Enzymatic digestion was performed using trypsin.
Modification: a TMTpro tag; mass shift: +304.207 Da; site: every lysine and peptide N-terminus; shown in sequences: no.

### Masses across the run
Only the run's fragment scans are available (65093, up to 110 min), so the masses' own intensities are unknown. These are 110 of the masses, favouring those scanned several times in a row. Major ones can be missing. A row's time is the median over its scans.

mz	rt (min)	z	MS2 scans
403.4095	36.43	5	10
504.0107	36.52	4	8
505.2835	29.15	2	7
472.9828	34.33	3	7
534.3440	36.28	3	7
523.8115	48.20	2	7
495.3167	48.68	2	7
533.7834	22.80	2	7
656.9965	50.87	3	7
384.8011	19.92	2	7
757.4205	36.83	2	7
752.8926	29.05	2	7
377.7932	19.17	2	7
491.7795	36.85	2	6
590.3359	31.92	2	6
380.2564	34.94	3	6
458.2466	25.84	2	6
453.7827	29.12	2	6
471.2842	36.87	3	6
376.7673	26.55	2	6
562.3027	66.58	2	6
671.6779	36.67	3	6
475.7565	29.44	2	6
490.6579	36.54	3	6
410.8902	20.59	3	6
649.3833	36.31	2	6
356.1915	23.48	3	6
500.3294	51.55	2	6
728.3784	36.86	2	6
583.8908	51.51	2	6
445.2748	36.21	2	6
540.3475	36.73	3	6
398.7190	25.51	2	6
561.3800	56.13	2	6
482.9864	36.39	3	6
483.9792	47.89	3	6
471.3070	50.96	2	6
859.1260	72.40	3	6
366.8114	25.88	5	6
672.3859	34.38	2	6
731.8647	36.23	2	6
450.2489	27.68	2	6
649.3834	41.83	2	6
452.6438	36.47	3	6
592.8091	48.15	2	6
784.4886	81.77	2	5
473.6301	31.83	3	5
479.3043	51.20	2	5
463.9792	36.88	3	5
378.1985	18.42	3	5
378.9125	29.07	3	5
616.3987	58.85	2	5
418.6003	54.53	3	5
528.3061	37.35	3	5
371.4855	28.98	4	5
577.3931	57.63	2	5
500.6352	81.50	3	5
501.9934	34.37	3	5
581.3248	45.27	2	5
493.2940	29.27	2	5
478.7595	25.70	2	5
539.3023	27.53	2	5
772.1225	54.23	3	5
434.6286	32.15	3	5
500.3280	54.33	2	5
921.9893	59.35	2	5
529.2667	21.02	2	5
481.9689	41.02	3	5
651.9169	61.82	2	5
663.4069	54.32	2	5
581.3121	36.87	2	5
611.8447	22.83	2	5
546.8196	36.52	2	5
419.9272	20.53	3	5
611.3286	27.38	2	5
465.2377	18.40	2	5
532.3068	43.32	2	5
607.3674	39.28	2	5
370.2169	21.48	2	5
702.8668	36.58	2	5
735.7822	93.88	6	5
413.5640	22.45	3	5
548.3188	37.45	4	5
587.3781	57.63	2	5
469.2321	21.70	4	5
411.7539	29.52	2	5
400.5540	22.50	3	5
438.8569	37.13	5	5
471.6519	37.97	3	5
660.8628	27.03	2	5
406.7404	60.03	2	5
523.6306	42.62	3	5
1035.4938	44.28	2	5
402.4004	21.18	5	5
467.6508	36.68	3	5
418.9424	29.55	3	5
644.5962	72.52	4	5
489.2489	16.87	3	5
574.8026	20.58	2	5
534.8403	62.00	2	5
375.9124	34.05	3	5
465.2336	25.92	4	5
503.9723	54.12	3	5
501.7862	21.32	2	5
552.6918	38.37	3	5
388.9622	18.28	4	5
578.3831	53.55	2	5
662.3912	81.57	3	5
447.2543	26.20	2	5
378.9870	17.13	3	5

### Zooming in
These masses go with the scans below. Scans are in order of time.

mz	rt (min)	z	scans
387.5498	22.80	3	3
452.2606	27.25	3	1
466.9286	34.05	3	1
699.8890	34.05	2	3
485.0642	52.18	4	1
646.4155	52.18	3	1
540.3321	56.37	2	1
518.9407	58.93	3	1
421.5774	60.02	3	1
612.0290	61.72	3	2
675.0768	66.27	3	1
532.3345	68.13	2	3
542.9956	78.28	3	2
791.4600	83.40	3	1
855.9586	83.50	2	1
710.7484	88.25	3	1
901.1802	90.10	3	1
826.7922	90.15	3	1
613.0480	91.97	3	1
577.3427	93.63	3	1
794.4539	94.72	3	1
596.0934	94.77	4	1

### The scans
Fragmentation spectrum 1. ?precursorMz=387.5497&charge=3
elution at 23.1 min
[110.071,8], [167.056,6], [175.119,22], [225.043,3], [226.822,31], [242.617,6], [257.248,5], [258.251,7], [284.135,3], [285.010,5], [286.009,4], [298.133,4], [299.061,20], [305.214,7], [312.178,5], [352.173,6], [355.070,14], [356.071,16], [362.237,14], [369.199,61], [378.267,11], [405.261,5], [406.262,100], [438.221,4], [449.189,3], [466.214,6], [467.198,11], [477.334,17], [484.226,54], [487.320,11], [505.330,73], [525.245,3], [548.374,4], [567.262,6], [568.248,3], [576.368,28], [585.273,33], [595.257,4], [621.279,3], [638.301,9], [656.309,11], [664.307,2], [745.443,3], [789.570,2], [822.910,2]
Top hit: TVATDGHR
Conf.: 0.99
Annotation: 110.071 imm H | 175.119 y1 | 242.617 y4^2 | 284.135 y5-18^2 | 305.214 whole tag | 312.178 y2 | 352.173 y3-17 | 369.199 y3 | 378.267 a1 | 406.262 b1 | 466.214 y4-18 | 467.198 y4-17 | 477.334 a2 | 484.226 y4 | 487.320 b2-18 | 505.330 b2 | 548.374 a3 | 567.262 y5-18 | 568.248 y5-17 | 576.368 b3 | 585.273 y5 | 638.301 y6-18 | 656.309 y6

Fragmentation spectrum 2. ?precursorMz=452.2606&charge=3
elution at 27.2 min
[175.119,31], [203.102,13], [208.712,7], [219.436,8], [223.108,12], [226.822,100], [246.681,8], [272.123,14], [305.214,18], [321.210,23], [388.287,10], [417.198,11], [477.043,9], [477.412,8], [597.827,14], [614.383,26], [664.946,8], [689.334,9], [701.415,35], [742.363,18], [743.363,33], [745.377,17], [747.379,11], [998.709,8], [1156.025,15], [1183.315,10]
Top hit: no reliable match

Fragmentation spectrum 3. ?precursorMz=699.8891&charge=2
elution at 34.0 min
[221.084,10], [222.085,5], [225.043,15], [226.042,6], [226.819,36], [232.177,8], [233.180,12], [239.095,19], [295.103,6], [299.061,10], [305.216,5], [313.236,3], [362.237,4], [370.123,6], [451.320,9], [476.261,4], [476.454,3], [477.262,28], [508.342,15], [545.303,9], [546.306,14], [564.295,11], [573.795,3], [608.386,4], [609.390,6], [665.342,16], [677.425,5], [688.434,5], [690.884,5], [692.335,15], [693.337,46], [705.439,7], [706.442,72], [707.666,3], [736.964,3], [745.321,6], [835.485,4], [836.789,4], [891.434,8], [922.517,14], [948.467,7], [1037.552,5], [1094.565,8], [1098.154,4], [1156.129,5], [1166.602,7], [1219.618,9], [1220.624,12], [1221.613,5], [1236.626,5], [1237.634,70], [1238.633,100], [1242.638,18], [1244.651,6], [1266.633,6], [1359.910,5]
Top hit: GDSEPTGK
Conf.: 0.99
Annotation: 305.216 whole tag | 362.237 b1 | 451.320 y1 | 477.262 b2 | 508.342 y2 | 564.295 b3 | 609.390 y3 | 665.342 a4 | 688.434 y4-18 | 690.884 precursor-18^2 | 693.337 b4 | 706.442 y4 | 835.485 y5 | 891.434 b6 | 922.517 y6 | 948.467 b7 | 1037.552 y7

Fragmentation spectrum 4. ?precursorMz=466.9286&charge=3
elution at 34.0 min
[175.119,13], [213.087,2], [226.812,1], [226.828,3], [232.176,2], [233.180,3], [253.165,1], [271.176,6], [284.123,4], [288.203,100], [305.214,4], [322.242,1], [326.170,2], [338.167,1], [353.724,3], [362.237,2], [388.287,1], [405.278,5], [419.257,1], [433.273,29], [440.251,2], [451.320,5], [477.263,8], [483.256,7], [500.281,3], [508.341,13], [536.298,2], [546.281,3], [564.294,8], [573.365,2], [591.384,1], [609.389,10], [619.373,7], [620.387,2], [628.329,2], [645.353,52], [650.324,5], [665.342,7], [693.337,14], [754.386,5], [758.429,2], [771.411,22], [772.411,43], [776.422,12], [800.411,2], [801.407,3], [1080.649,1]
Same neutral mass as scan 3, at another charge and at about the same time. The peaks in common include that scan's b1, b2, b3, b4, y1, y2 and y3.
Top hit: GDSEPTGK
Conf.: 0.99
Annotation: 305.214 whole tag | 353.724 y4^2 | 362.237 b1 | 451.320 y1 | 477.263 b2 | 508.341 y2 | 536.298 a3 | 546.281 b3-18 | 564.294 b3 | 591.384 y3-18 | 609.389 y3 | 665.342 a4 | 693.337 b4

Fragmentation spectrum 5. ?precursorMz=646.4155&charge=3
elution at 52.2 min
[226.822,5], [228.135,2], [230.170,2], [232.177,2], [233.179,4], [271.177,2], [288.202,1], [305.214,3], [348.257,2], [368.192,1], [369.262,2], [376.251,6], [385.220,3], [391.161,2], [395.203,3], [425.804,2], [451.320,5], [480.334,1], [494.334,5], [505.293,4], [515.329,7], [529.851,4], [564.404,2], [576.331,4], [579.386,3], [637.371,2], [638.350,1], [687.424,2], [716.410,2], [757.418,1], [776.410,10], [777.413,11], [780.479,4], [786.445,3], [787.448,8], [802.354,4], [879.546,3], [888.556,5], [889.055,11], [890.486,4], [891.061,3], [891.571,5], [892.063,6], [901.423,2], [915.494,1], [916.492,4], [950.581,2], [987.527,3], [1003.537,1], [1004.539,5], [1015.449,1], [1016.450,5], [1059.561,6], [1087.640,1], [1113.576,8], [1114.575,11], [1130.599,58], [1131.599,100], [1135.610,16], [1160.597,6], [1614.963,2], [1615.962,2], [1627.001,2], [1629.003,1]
Top hit: KLHAVSEIK
Conf.: 0.90
Annotation: 305.214 whole tag | 369.262 b1^2 | 425.804 b2^2 | 451.320 y1 | 494.334 b3^2 | 529.851 b4^2 | 564.404 y2 | 579.386 b5^2 | 687.424 b7^2 | 780.479 y4 | 879.546 y5 | 950.581 y6 | 1087.640 y7
Likely also present: AEAAEINLR/2 at m/z 645.87, with 288.202 y2 | 505.293 b2 | 515.329 y4 | 576.331 b3 | 776.410 b5 | 786.445 y7 | 915.494 y8 | 1003.537 b7

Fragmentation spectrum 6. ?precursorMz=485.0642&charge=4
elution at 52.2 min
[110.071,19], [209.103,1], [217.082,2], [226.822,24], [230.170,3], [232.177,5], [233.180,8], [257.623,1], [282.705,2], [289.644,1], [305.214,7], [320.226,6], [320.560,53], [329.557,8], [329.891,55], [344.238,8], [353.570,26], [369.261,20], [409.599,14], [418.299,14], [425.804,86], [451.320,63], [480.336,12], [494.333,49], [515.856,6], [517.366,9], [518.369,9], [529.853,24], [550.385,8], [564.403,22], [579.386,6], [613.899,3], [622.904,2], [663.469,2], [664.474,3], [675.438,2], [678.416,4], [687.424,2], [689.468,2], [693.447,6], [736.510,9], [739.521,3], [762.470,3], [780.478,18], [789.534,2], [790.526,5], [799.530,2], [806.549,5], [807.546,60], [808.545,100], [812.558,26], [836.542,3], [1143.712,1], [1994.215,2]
Same neutral mass as scan 5, at another charge and at about the same time. Recurring here: that scan's b2^2, b3^2, b4^2, b5^2, b7^2, y1, y2 and y4.
Top hit: KLHAVSEIK
Conf.: 0.99
Annotation: 110.071 imm H | 209.103 int(HA) | 217.082 int(SE) | 282.705 y2^2 | 305.214 whole tag | 329.891 b3^3 | 353.570 b4^3 | 369.261 b1^2 | 425.804 b2^2 | 451.320 y1 | 494.333 b3^2 | 529.853 b4^2 | 564.403 y2 | 579.386 b5^2 | 613.899 b6-18^2 | 622.904 b6^2 | 675.438 y3-18 | 678.416 b7-18^2 | 687.424 b7^2 | 693.447 y3 | 762.470 y4-18 | 780.478 y4

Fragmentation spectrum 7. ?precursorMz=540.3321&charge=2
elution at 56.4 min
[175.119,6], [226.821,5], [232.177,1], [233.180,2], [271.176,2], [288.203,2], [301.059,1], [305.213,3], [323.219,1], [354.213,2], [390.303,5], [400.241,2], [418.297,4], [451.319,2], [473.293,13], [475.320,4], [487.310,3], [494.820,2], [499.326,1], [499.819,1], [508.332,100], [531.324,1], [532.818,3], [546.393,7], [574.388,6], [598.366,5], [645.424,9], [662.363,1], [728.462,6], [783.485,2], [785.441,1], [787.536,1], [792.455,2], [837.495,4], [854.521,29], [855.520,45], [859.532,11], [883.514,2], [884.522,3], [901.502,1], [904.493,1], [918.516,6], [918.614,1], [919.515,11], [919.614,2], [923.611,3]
Top hit: IGVAM(ox)LR
Conf.: 0.99
Annotation: 175.119 y1 | 271.176 y2-17 | 288.203 y2 | 305.213 whole tag | 390.303 a1 | 418.297 b1 | 475.320 b2 | 508.332 precursor-64^2 | 531.324 precursor-18^2 | 546.393 a3 | 574.388 b3 | 598.366 y6-64 | 645.424 b4 | 662.363 y6 | 728.462 b5-64 | 792.455 b5

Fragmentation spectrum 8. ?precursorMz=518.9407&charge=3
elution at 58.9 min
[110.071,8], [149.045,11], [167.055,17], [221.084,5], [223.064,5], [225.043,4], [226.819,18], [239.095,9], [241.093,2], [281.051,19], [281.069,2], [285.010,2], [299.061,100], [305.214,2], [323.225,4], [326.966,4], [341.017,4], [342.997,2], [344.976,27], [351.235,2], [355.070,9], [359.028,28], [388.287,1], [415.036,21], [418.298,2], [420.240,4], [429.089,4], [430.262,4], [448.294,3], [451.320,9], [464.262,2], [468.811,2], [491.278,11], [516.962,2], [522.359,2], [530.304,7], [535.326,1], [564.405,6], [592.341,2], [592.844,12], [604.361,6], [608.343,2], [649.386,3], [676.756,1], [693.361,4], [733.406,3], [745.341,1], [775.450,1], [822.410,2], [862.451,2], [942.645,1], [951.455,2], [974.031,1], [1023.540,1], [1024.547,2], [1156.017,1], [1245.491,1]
Top hit: DAIEEYGNAIR
Conf.: 0.90
Annotation: 305.214 whole tag | 420.240 b1 | 491.278 b2 | 530.304 y5 | 604.361 b3 | 693.361 y6 | 733.406 b4 | 822.410 y7 | 862.451 b5 | 951.455 y8

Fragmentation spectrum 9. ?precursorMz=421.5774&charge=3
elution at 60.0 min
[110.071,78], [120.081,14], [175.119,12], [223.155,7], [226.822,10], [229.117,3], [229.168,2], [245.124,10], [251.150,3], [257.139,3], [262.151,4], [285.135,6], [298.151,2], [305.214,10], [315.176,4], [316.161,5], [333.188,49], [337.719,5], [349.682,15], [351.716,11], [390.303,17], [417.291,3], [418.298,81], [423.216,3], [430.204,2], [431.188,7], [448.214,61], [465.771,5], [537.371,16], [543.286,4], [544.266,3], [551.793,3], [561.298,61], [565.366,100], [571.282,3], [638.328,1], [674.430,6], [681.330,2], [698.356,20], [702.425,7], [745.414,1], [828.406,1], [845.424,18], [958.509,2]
Top hit: LFHIDASR
Conf.: 0.99
Annotation: 110.071 imm H | 120.081 imm F | 175.119 y1 | 223.155 int(HI-28) | 229.117 int(ID) | 245.124 y2-17 | 251.150 int(HI) | 257.139 int(FH-28) | 262.151 y2 | 285.135 int(FH) | 305.214 whole tag | 315.176 y3-18 | 316.161 y3-17 | 333.188 y3 | 349.682 y6^2 | 351.716 b3^2 | 390.303 a1 | 418.298 b1 | 423.216 y7^2 | 430.204 y4-18 | 431.188 y4-17 | 448.214 y4 | 465.771 b5^2 | 537.371 a2 | 543.286 y5-18 | 544.266 y5-17 | 561.298 y5 | 565.366 b2 | 674.430 a3 | 681.330 y6-17 | 698.356 y6 | 702.425 b3 | 828.406 y7-17 | 845.424 y7

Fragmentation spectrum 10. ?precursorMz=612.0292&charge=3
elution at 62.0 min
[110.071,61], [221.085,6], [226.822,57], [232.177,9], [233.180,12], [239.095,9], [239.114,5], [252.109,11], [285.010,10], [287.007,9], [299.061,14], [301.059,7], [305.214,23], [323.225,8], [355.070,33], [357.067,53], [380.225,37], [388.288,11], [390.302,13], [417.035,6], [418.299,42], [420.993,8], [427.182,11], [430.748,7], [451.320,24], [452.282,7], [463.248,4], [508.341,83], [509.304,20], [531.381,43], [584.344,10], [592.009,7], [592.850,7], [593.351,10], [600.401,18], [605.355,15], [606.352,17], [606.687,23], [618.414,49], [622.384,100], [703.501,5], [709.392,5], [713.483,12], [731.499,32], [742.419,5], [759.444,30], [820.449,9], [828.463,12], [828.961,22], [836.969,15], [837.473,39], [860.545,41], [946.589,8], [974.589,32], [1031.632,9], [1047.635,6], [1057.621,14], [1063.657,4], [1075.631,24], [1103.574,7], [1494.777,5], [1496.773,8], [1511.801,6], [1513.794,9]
Top hit: LLSLENTHNGK
Conf.: 0.99
Annotation: 110.071 imm H | 239.114 int(TH) | 252.109 int(HN) | 305.214 whole tag | 380.225 y4^2 | 390.302 a1 | 418.299 b1 | 430.748 y5^2 | 451.320 y1 | 508.341 y2 | 531.381 b2 | 600.401 b3-18 | 605.355 y3-17 | 606.352 precursor-17^3 | 606.687 precursor-17^3 iso1 | 618.414 b3 | 622.384 y3 | 703.501 a4 | 713.483 b4-18 | 731.499 b4 | 742.419 y4-17 | 759.444 y4 | 860.545 b5 | 946.589 a6 | 974.589 b6 | 1047.635 a7 | 1057.621 b7-18 | 1075.631 b7 | 1103.574 y7

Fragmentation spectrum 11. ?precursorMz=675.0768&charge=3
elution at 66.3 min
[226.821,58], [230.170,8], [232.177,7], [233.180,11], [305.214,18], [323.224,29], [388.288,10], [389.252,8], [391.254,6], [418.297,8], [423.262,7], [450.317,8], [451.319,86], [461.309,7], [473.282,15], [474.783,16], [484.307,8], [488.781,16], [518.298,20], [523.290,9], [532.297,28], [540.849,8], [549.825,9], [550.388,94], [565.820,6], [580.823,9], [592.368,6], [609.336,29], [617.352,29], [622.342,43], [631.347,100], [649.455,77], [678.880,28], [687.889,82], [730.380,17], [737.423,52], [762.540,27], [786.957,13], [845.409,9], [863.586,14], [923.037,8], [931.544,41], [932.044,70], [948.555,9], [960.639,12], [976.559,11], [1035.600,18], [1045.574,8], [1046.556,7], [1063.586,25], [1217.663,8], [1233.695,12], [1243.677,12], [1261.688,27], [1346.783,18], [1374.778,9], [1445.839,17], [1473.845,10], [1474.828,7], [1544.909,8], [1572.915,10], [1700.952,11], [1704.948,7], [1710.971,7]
Top hit: RPLSSMSPTIVVK
Conf.: 0.99
Annotation: 305.214 whole tag | 423.262 b5^2 | 451.319 y1 | 488.781 b6^2 | 523.290 b7-18^2 | 532.297 b7^2 | 550.388 y2 | 580.823 b8^2 | 622.342 b9-18^2 | 631.347 b9^2 | 649.455 y3 | 678.880 b10-18^2 | 687.889 b10^2 | 737.423 b11^2 | 762.540 y4 | 786.957 b12^2 | 863.586 y5 | 948.555 a6 | 960.639 y6 | 976.559 b6 | 1035.600 a7 | 1045.574 b7-18 | 1046.556 b7-17 | 1063.586 b7 | 1233.695 a9 | 1243.677 b9-18 | 1261.688 b9 | 1346.783 a10 | 1374.778 b10 | 1445.839 a11 | 1473.845 b11 | 1544.909 y12-18 | 1572.915 b12

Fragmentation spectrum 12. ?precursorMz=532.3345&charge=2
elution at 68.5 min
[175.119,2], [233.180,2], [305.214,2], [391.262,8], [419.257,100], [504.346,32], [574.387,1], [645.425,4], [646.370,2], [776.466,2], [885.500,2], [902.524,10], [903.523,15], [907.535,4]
Relative to scan 7, the neutral mass is about 16.00 Da lighter. Shared peaks include that scan's b3, b4 and y1. Moved by the same mass: that scan's b5 to 776.466, y6 to 646.370.
Top hit: IGVAMLR
Conf.: 0.90
Annotation: 175.119 y1 | 305.214 whole tag | 574.387 b3 | 645.425 b4 | 646.370 y6 | 776.466 b5

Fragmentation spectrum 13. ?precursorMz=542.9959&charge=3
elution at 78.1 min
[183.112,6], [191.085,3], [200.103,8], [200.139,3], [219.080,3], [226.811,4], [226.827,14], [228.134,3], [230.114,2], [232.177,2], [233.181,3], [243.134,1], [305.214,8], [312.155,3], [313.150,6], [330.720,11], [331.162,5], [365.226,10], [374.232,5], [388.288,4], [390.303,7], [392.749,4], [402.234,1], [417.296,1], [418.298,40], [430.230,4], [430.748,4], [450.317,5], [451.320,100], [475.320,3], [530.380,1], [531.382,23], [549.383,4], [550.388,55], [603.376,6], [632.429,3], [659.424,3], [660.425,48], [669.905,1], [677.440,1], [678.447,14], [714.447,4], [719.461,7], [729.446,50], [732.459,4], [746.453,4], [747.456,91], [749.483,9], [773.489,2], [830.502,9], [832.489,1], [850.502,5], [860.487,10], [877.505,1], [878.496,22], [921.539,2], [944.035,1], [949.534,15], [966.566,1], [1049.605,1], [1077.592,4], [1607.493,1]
Top hit: ILESMAQVK
Conf.: 0.99
Annotation: 191.085 int(SM-28) | 200.103 int(AQ) | 200.139 int(QV-28) | 219.080 int(SM) | 228.134 int(QV) | 243.134 int(LE) | 305.214 whole tag | 390.303 a1 | 418.298 b1 | 451.320 y1 | 531.382 b2 | 550.388 y2 | 632.429 a3 | 660.425 b3 | 678.447 y3 | 719.461 a4 | 729.446 b4-18 | 732.459 y4-17 | 747.456 b4 | 749.483 y4 | 850.502 a5 | 860.487 b5-18 | 878.496 b5 | 921.539 a6 | 949.534 b6 | 1077.592 b7

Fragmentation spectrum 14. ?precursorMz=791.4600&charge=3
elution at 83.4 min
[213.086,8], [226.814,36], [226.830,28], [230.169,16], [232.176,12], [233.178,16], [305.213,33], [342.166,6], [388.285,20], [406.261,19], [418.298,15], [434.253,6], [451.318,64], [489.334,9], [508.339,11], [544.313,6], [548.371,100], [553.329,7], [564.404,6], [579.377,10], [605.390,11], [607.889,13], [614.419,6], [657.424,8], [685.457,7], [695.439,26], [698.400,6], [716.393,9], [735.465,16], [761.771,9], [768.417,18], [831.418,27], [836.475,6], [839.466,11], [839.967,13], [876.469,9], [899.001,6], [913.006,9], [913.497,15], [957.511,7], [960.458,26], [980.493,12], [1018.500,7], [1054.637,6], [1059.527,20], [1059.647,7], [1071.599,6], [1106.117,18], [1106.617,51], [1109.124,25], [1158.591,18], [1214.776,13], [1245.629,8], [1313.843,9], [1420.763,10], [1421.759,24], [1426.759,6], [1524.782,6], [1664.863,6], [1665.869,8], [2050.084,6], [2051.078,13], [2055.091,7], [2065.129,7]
Top hit: TFYDEVVSKFPK
Conf.: 0.99
Annotation: 305.213 whole tag | 406.261 b1 | 451.318 y1 | 548.371 y2 | 553.329 b2 | 607.889 y5^2 | 657.424 y6^2 | 695.439 y3 | 716.393 b3 | 831.418 b4 | 839.466 b9^2 | 839.967 b9^2 iso1 | 913.006 b10^2 | 960.458 b5 | 1059.527 b6 | 1158.591 b7 | 1214.776 y5 | 1245.629 b8 | 1313.843 y6

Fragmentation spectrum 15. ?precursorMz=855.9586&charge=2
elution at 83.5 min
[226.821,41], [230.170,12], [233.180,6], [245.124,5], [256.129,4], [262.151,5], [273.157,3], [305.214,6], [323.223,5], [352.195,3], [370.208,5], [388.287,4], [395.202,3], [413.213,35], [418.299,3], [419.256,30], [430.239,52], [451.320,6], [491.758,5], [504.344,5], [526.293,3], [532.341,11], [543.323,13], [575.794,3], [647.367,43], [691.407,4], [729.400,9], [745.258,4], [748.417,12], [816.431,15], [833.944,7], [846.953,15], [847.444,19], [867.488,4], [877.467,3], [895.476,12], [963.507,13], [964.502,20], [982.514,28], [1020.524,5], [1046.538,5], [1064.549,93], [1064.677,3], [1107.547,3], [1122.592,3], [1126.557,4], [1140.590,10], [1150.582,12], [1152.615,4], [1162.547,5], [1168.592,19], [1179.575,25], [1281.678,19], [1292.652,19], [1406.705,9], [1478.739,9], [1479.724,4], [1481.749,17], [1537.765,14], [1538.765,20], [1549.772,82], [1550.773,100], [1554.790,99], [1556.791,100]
Top hit: NLDTFSWLPASR
Conf.: 0.99
Annotation: 245.124 y2-17 | 256.129 int(PAS) | 262.151 y2 | 305.214 whole tag | 413.213 y4-17 | 419.256 b1 | 430.239 y4 | 504.344 a2 | 526.293 y5-17 | 532.341 b2 | 543.323 y5 | 647.367 b3 | 729.400 y6 | 748.417 b4 | 816.431 y7 | 846.953 precursor-18^2 | 847.444 precursor-17^2 | 867.488 a5 | 877.467 b5-18 | 895.476 b5 | 963.507 y8 | 964.502 b6-18 | 982.514 b6 | 1046.538 y9-18 | 1064.549 y9 | 1140.590 a7 | 1150.582 b7-18 | 1162.547 y10-17 | 1168.592 b7 | 1179.575 y10 | 1281.678 b8 | 1292.652 y11

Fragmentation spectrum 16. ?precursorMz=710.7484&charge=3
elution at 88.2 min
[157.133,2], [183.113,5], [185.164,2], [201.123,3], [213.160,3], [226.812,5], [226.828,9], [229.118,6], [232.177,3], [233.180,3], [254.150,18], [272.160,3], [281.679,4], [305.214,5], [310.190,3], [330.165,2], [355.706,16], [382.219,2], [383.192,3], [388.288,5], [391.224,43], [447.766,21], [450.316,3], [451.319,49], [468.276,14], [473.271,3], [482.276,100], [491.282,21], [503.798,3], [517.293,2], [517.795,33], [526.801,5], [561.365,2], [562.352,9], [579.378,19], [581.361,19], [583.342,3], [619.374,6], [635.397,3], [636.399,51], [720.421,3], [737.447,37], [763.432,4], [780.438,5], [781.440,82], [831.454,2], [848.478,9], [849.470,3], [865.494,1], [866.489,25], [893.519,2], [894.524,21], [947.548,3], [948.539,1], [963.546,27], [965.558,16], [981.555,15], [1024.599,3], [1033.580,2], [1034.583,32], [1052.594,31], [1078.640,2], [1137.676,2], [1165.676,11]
Top hit: YIEALSAIVETGQK
Conf.: 0.99
Annotation: 183.113 int(LS-18) | 185.164 int(IV-28) | 201.123 int(LS) | 213.160 int(IV) | 229.118 int(VE) | 254.150 int(ALS-18) | 272.160 int(ALS) | 281.679 y2-17^2 | 305.214 whole tag | 310.190 y3-17^2 | 330.165 int(VET) | 451.319 y1 | 468.276 b1 | 517.293 y12^3 | 561.365 y2-18 | 562.352 y2-17 | 579.378 y2 | 581.361 b2 | 619.374 y3-17 | 636.399 y3 | 720.421 y4-17 | 737.447 y4 | 763.432 b4-18 | 781.440 b4 | 848.478 y5-18 | 849.470 y5-17 | 866.489 y5 | 894.524 b5 | 947.548 y6-18 | 948.539 y6-17 | 963.546 b6-18 | 965.558 y6 | 981.555 b6 | 1024.599 a7 | 1034.583 b7-18 | 1052.594 b7 | 1078.640 y7 | 1137.676 a8 | 1165.676 b8

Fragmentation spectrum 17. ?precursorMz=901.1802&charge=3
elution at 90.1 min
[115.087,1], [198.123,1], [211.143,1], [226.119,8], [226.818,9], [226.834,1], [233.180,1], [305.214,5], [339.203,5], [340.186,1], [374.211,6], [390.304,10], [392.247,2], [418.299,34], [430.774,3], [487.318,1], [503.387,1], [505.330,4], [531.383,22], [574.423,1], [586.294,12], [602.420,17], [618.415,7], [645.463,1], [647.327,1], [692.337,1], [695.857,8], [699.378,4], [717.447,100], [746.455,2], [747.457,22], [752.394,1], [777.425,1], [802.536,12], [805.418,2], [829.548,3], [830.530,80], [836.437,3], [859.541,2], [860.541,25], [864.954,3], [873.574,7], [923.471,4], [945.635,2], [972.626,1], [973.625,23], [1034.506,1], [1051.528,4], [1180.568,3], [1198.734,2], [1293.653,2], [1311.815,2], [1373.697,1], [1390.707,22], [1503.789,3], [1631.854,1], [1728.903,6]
Top hit: SLIELLPQLPLEQSHLPDAQR
Conf.: 0.99
Annotation: 305.214 whole tag | 339.203 int(LPQ) | 340.186 int(PLE) | 374.211 y3 | 392.247 b1 | 487.318 b2-18 | 505.330 b2 | 586.294 y5 | 618.415 b3 | 647.327 y11^2 | 692.337 int(PLEQSH) | 695.857 y12^2 | 699.378 y6 | 747.457 b4 | 752.394 y13^2 | 836.437 y7 | 860.541 b5 | 864.954 y15^2 | 923.471 y8 | 945.635 a6 | 973.625 b6 | 1034.506 y9-17 | 1051.528 y9 | 1180.568 y10 | 1198.734 b8 | 1293.653 y11 | 1311.815 b9 | 1390.707 y12 | 1503.789 y13 | 1631.854 y14 | 1728.903 y15

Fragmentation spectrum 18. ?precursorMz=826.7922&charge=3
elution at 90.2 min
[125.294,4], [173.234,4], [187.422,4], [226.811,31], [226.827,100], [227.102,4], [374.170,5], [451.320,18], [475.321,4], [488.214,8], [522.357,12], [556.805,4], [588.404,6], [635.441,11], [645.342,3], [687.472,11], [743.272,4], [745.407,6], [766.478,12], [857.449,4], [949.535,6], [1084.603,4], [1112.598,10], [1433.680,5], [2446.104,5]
Top hit: VAIVM(ox)DYPEFNLMLAK
Conf.: 0.99
Annotation: 374.170 int(PEF) | 451.320 y1 | 475.321 b2 | 488.214 int(PEFN) | 522.357 y2 | 588.404 b3 | 635.441 y3 | 687.472 b4 | 766.478 y4 | 949.535 b6 | 1084.603 a7 | 1112.598 b7

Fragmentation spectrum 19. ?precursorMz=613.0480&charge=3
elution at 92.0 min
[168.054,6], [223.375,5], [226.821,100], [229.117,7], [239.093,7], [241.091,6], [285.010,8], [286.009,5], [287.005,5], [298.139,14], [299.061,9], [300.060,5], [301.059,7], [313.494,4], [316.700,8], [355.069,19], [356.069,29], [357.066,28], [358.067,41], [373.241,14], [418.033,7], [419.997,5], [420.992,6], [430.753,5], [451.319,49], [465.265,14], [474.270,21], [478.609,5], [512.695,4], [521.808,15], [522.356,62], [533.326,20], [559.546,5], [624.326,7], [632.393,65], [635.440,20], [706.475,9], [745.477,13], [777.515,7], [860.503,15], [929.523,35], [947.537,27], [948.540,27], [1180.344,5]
Top hit: DLVLN(deam)SIAALAK
Conf.: 0.90
Annotation: 229.117 int(LN(deam)) | 451.319 y1 | 522.356 y2 | 533.326 b2 | 632.393 b3 | 635.440 y3 | 706.475 y4 | 745.477 b4 | 777.515 y5 | 860.503 b5 | 929.523 b6-18 | 947.537 b6 | 948.540 b6 iso1

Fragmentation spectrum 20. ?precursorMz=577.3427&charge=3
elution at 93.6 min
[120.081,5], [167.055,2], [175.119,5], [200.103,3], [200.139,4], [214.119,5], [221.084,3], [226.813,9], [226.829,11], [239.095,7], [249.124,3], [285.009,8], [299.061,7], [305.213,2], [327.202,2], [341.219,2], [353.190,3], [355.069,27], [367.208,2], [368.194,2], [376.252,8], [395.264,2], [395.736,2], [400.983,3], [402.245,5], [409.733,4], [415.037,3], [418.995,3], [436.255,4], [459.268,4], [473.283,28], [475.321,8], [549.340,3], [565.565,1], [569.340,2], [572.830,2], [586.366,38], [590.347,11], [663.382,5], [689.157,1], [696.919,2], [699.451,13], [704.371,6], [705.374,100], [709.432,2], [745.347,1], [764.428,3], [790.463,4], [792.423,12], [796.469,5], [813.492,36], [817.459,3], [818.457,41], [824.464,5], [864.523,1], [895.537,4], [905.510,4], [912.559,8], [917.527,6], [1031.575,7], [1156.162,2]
Top hit: AVDDIVNLLAQVR
Conf.: 0.99
Annotation: 175.119 y1 | 200.103 int(AQ) | 214.119 int(VN) | 305.213 whole tag | 327.202 int(IVN) | 341.219 int(NLL) | 376.252 b1 | 402.245 y3 | 473.283 y4 | 475.321 b2 | 569.340 y5-17 | 586.366 y5 | 590.347 b3 | 699.451 y6 | 705.374 b4 | 790.463 a5 | 796.469 y7-17 | 813.492 y7 | 818.457 b5 | 895.537 y8-17 | 912.559 y8 | 917.527 b6 | 1031.575 b7

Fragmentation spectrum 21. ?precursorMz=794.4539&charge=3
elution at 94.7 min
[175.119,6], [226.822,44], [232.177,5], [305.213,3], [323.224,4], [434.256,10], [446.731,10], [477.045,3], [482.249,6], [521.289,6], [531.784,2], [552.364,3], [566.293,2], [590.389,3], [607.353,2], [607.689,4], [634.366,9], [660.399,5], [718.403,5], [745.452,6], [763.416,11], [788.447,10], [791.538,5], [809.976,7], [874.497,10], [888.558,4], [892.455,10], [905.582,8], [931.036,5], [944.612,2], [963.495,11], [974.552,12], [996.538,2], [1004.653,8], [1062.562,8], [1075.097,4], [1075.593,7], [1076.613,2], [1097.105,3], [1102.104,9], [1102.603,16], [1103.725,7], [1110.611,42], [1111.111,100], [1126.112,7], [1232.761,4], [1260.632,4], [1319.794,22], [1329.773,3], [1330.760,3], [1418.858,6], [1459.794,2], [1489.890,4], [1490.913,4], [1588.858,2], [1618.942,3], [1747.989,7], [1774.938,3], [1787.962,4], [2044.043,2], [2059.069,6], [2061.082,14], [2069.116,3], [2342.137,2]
Top hit: ESIEEAVSEVVNALKR
Conf.: 0.99
Annotation: 175.119 y1 | 305.213 whole tag | 434.256 b1 | 521.289 b2 | 552.364 y7^2 | 590.389 y2-17 | 634.366 b3 | 660.399 y9^2 | 745.452 y11^2 | 763.416 b4 | 788.447 precursor-18^3 | 791.538 y4 | 809.976 y12^2 | 874.497 y13^2 | 888.558 y5-17 | 892.455 b5 | 905.582 y5 | 931.036 y14^2 | 963.495 b6 | 974.552 y15^2 | 1004.653 y6 | 1062.562 b7 | 1103.725 y7 | 1232.761 y8 | 1260.632 b9-18 | 1319.794 y9 | 1418.858 y10 | 1489.890 y11 | 1618.942 y12 | 1747.989 y13 | 1774.938 b14

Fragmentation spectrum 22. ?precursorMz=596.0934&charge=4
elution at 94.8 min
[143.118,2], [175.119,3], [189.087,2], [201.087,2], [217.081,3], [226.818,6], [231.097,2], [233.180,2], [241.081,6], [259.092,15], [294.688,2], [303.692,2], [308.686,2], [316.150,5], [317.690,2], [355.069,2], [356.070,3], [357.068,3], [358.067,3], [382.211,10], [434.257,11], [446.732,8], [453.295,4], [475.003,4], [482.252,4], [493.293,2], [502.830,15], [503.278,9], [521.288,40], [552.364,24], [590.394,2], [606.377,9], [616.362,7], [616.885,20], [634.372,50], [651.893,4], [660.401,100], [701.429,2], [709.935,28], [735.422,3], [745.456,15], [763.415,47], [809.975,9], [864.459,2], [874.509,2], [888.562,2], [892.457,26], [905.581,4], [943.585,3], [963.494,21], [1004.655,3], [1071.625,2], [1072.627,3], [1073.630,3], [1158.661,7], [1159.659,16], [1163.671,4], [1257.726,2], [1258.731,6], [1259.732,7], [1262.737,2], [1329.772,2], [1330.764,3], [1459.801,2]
Same neutral mass as scan 21, at another charge and at about the same time. Shared peaks include that scan's b6, y1, y5, y6, y7^2, y9^2, y11^2 and y12^2.
Top hit: ESIEEAVSEVVNALKR
Conf.: 0.99
Annotation: 175.119 y1 | 189.087 int(SE-28) | 201.087 int(EA) | 217.081 int(SE) | 231.097 int(EE-28) | 241.081 int(EE-18) | 259.092 int(EE) | 316.150 int(VSE) | 434.257 b1 | 453.295 y5^2 | 493.293 a2 | 502.830 y6^2 | 503.278 b2-18 | 521.288 b2 | 552.364 y7^2 | 590.394 y2-17 | 606.377 a3 | 616.362 b3-18 | 616.885 y8^2 | 634.372 b3 | 651.893 y9-17^2 | 660.401 y9^2 | 701.429 y10-17^2 | 709.935 y10^2 | 735.422 a4 | 745.456 y11^2 | 763.415 b4 | 809.975 y12^2 | 864.459 a5 | 888.562 y5-17 | 892.457 b5 | 905.581 y5 | 963.494 b6 | 1004.655 y6

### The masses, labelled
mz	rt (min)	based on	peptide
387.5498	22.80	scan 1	TVATDGHR
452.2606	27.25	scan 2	not assigned
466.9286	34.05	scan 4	GDSEPTGK
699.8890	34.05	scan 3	GDSEPTGK
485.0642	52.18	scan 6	KLHAVSEIK
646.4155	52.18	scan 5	KLHAVSEIK
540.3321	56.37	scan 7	IGVAM(ox)LR
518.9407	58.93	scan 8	DAIEEYGNAIR
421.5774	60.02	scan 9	LFHIDASR
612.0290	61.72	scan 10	LLSLENTHNGK
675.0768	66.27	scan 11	RPLSSMSPTIVVK
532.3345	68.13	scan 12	IGVAMLR
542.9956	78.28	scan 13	ILESMAQVK
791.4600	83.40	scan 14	TFYDEVVSKFPK
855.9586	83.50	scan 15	NLDTFSWLPASR
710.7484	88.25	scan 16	YIEALSAIVETGQK
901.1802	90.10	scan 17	SLIELLPQLPLEQSHLPDAQR
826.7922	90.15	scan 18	VAIVM(ox)DYPEFNLMLAK
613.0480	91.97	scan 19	DLVLN(deam)SIAALAK
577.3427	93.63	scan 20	AVDDIVNLLAQVR
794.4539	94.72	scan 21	ESIEEAVSEVVNALKR
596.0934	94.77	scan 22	ESIEEAVSEVVNALKR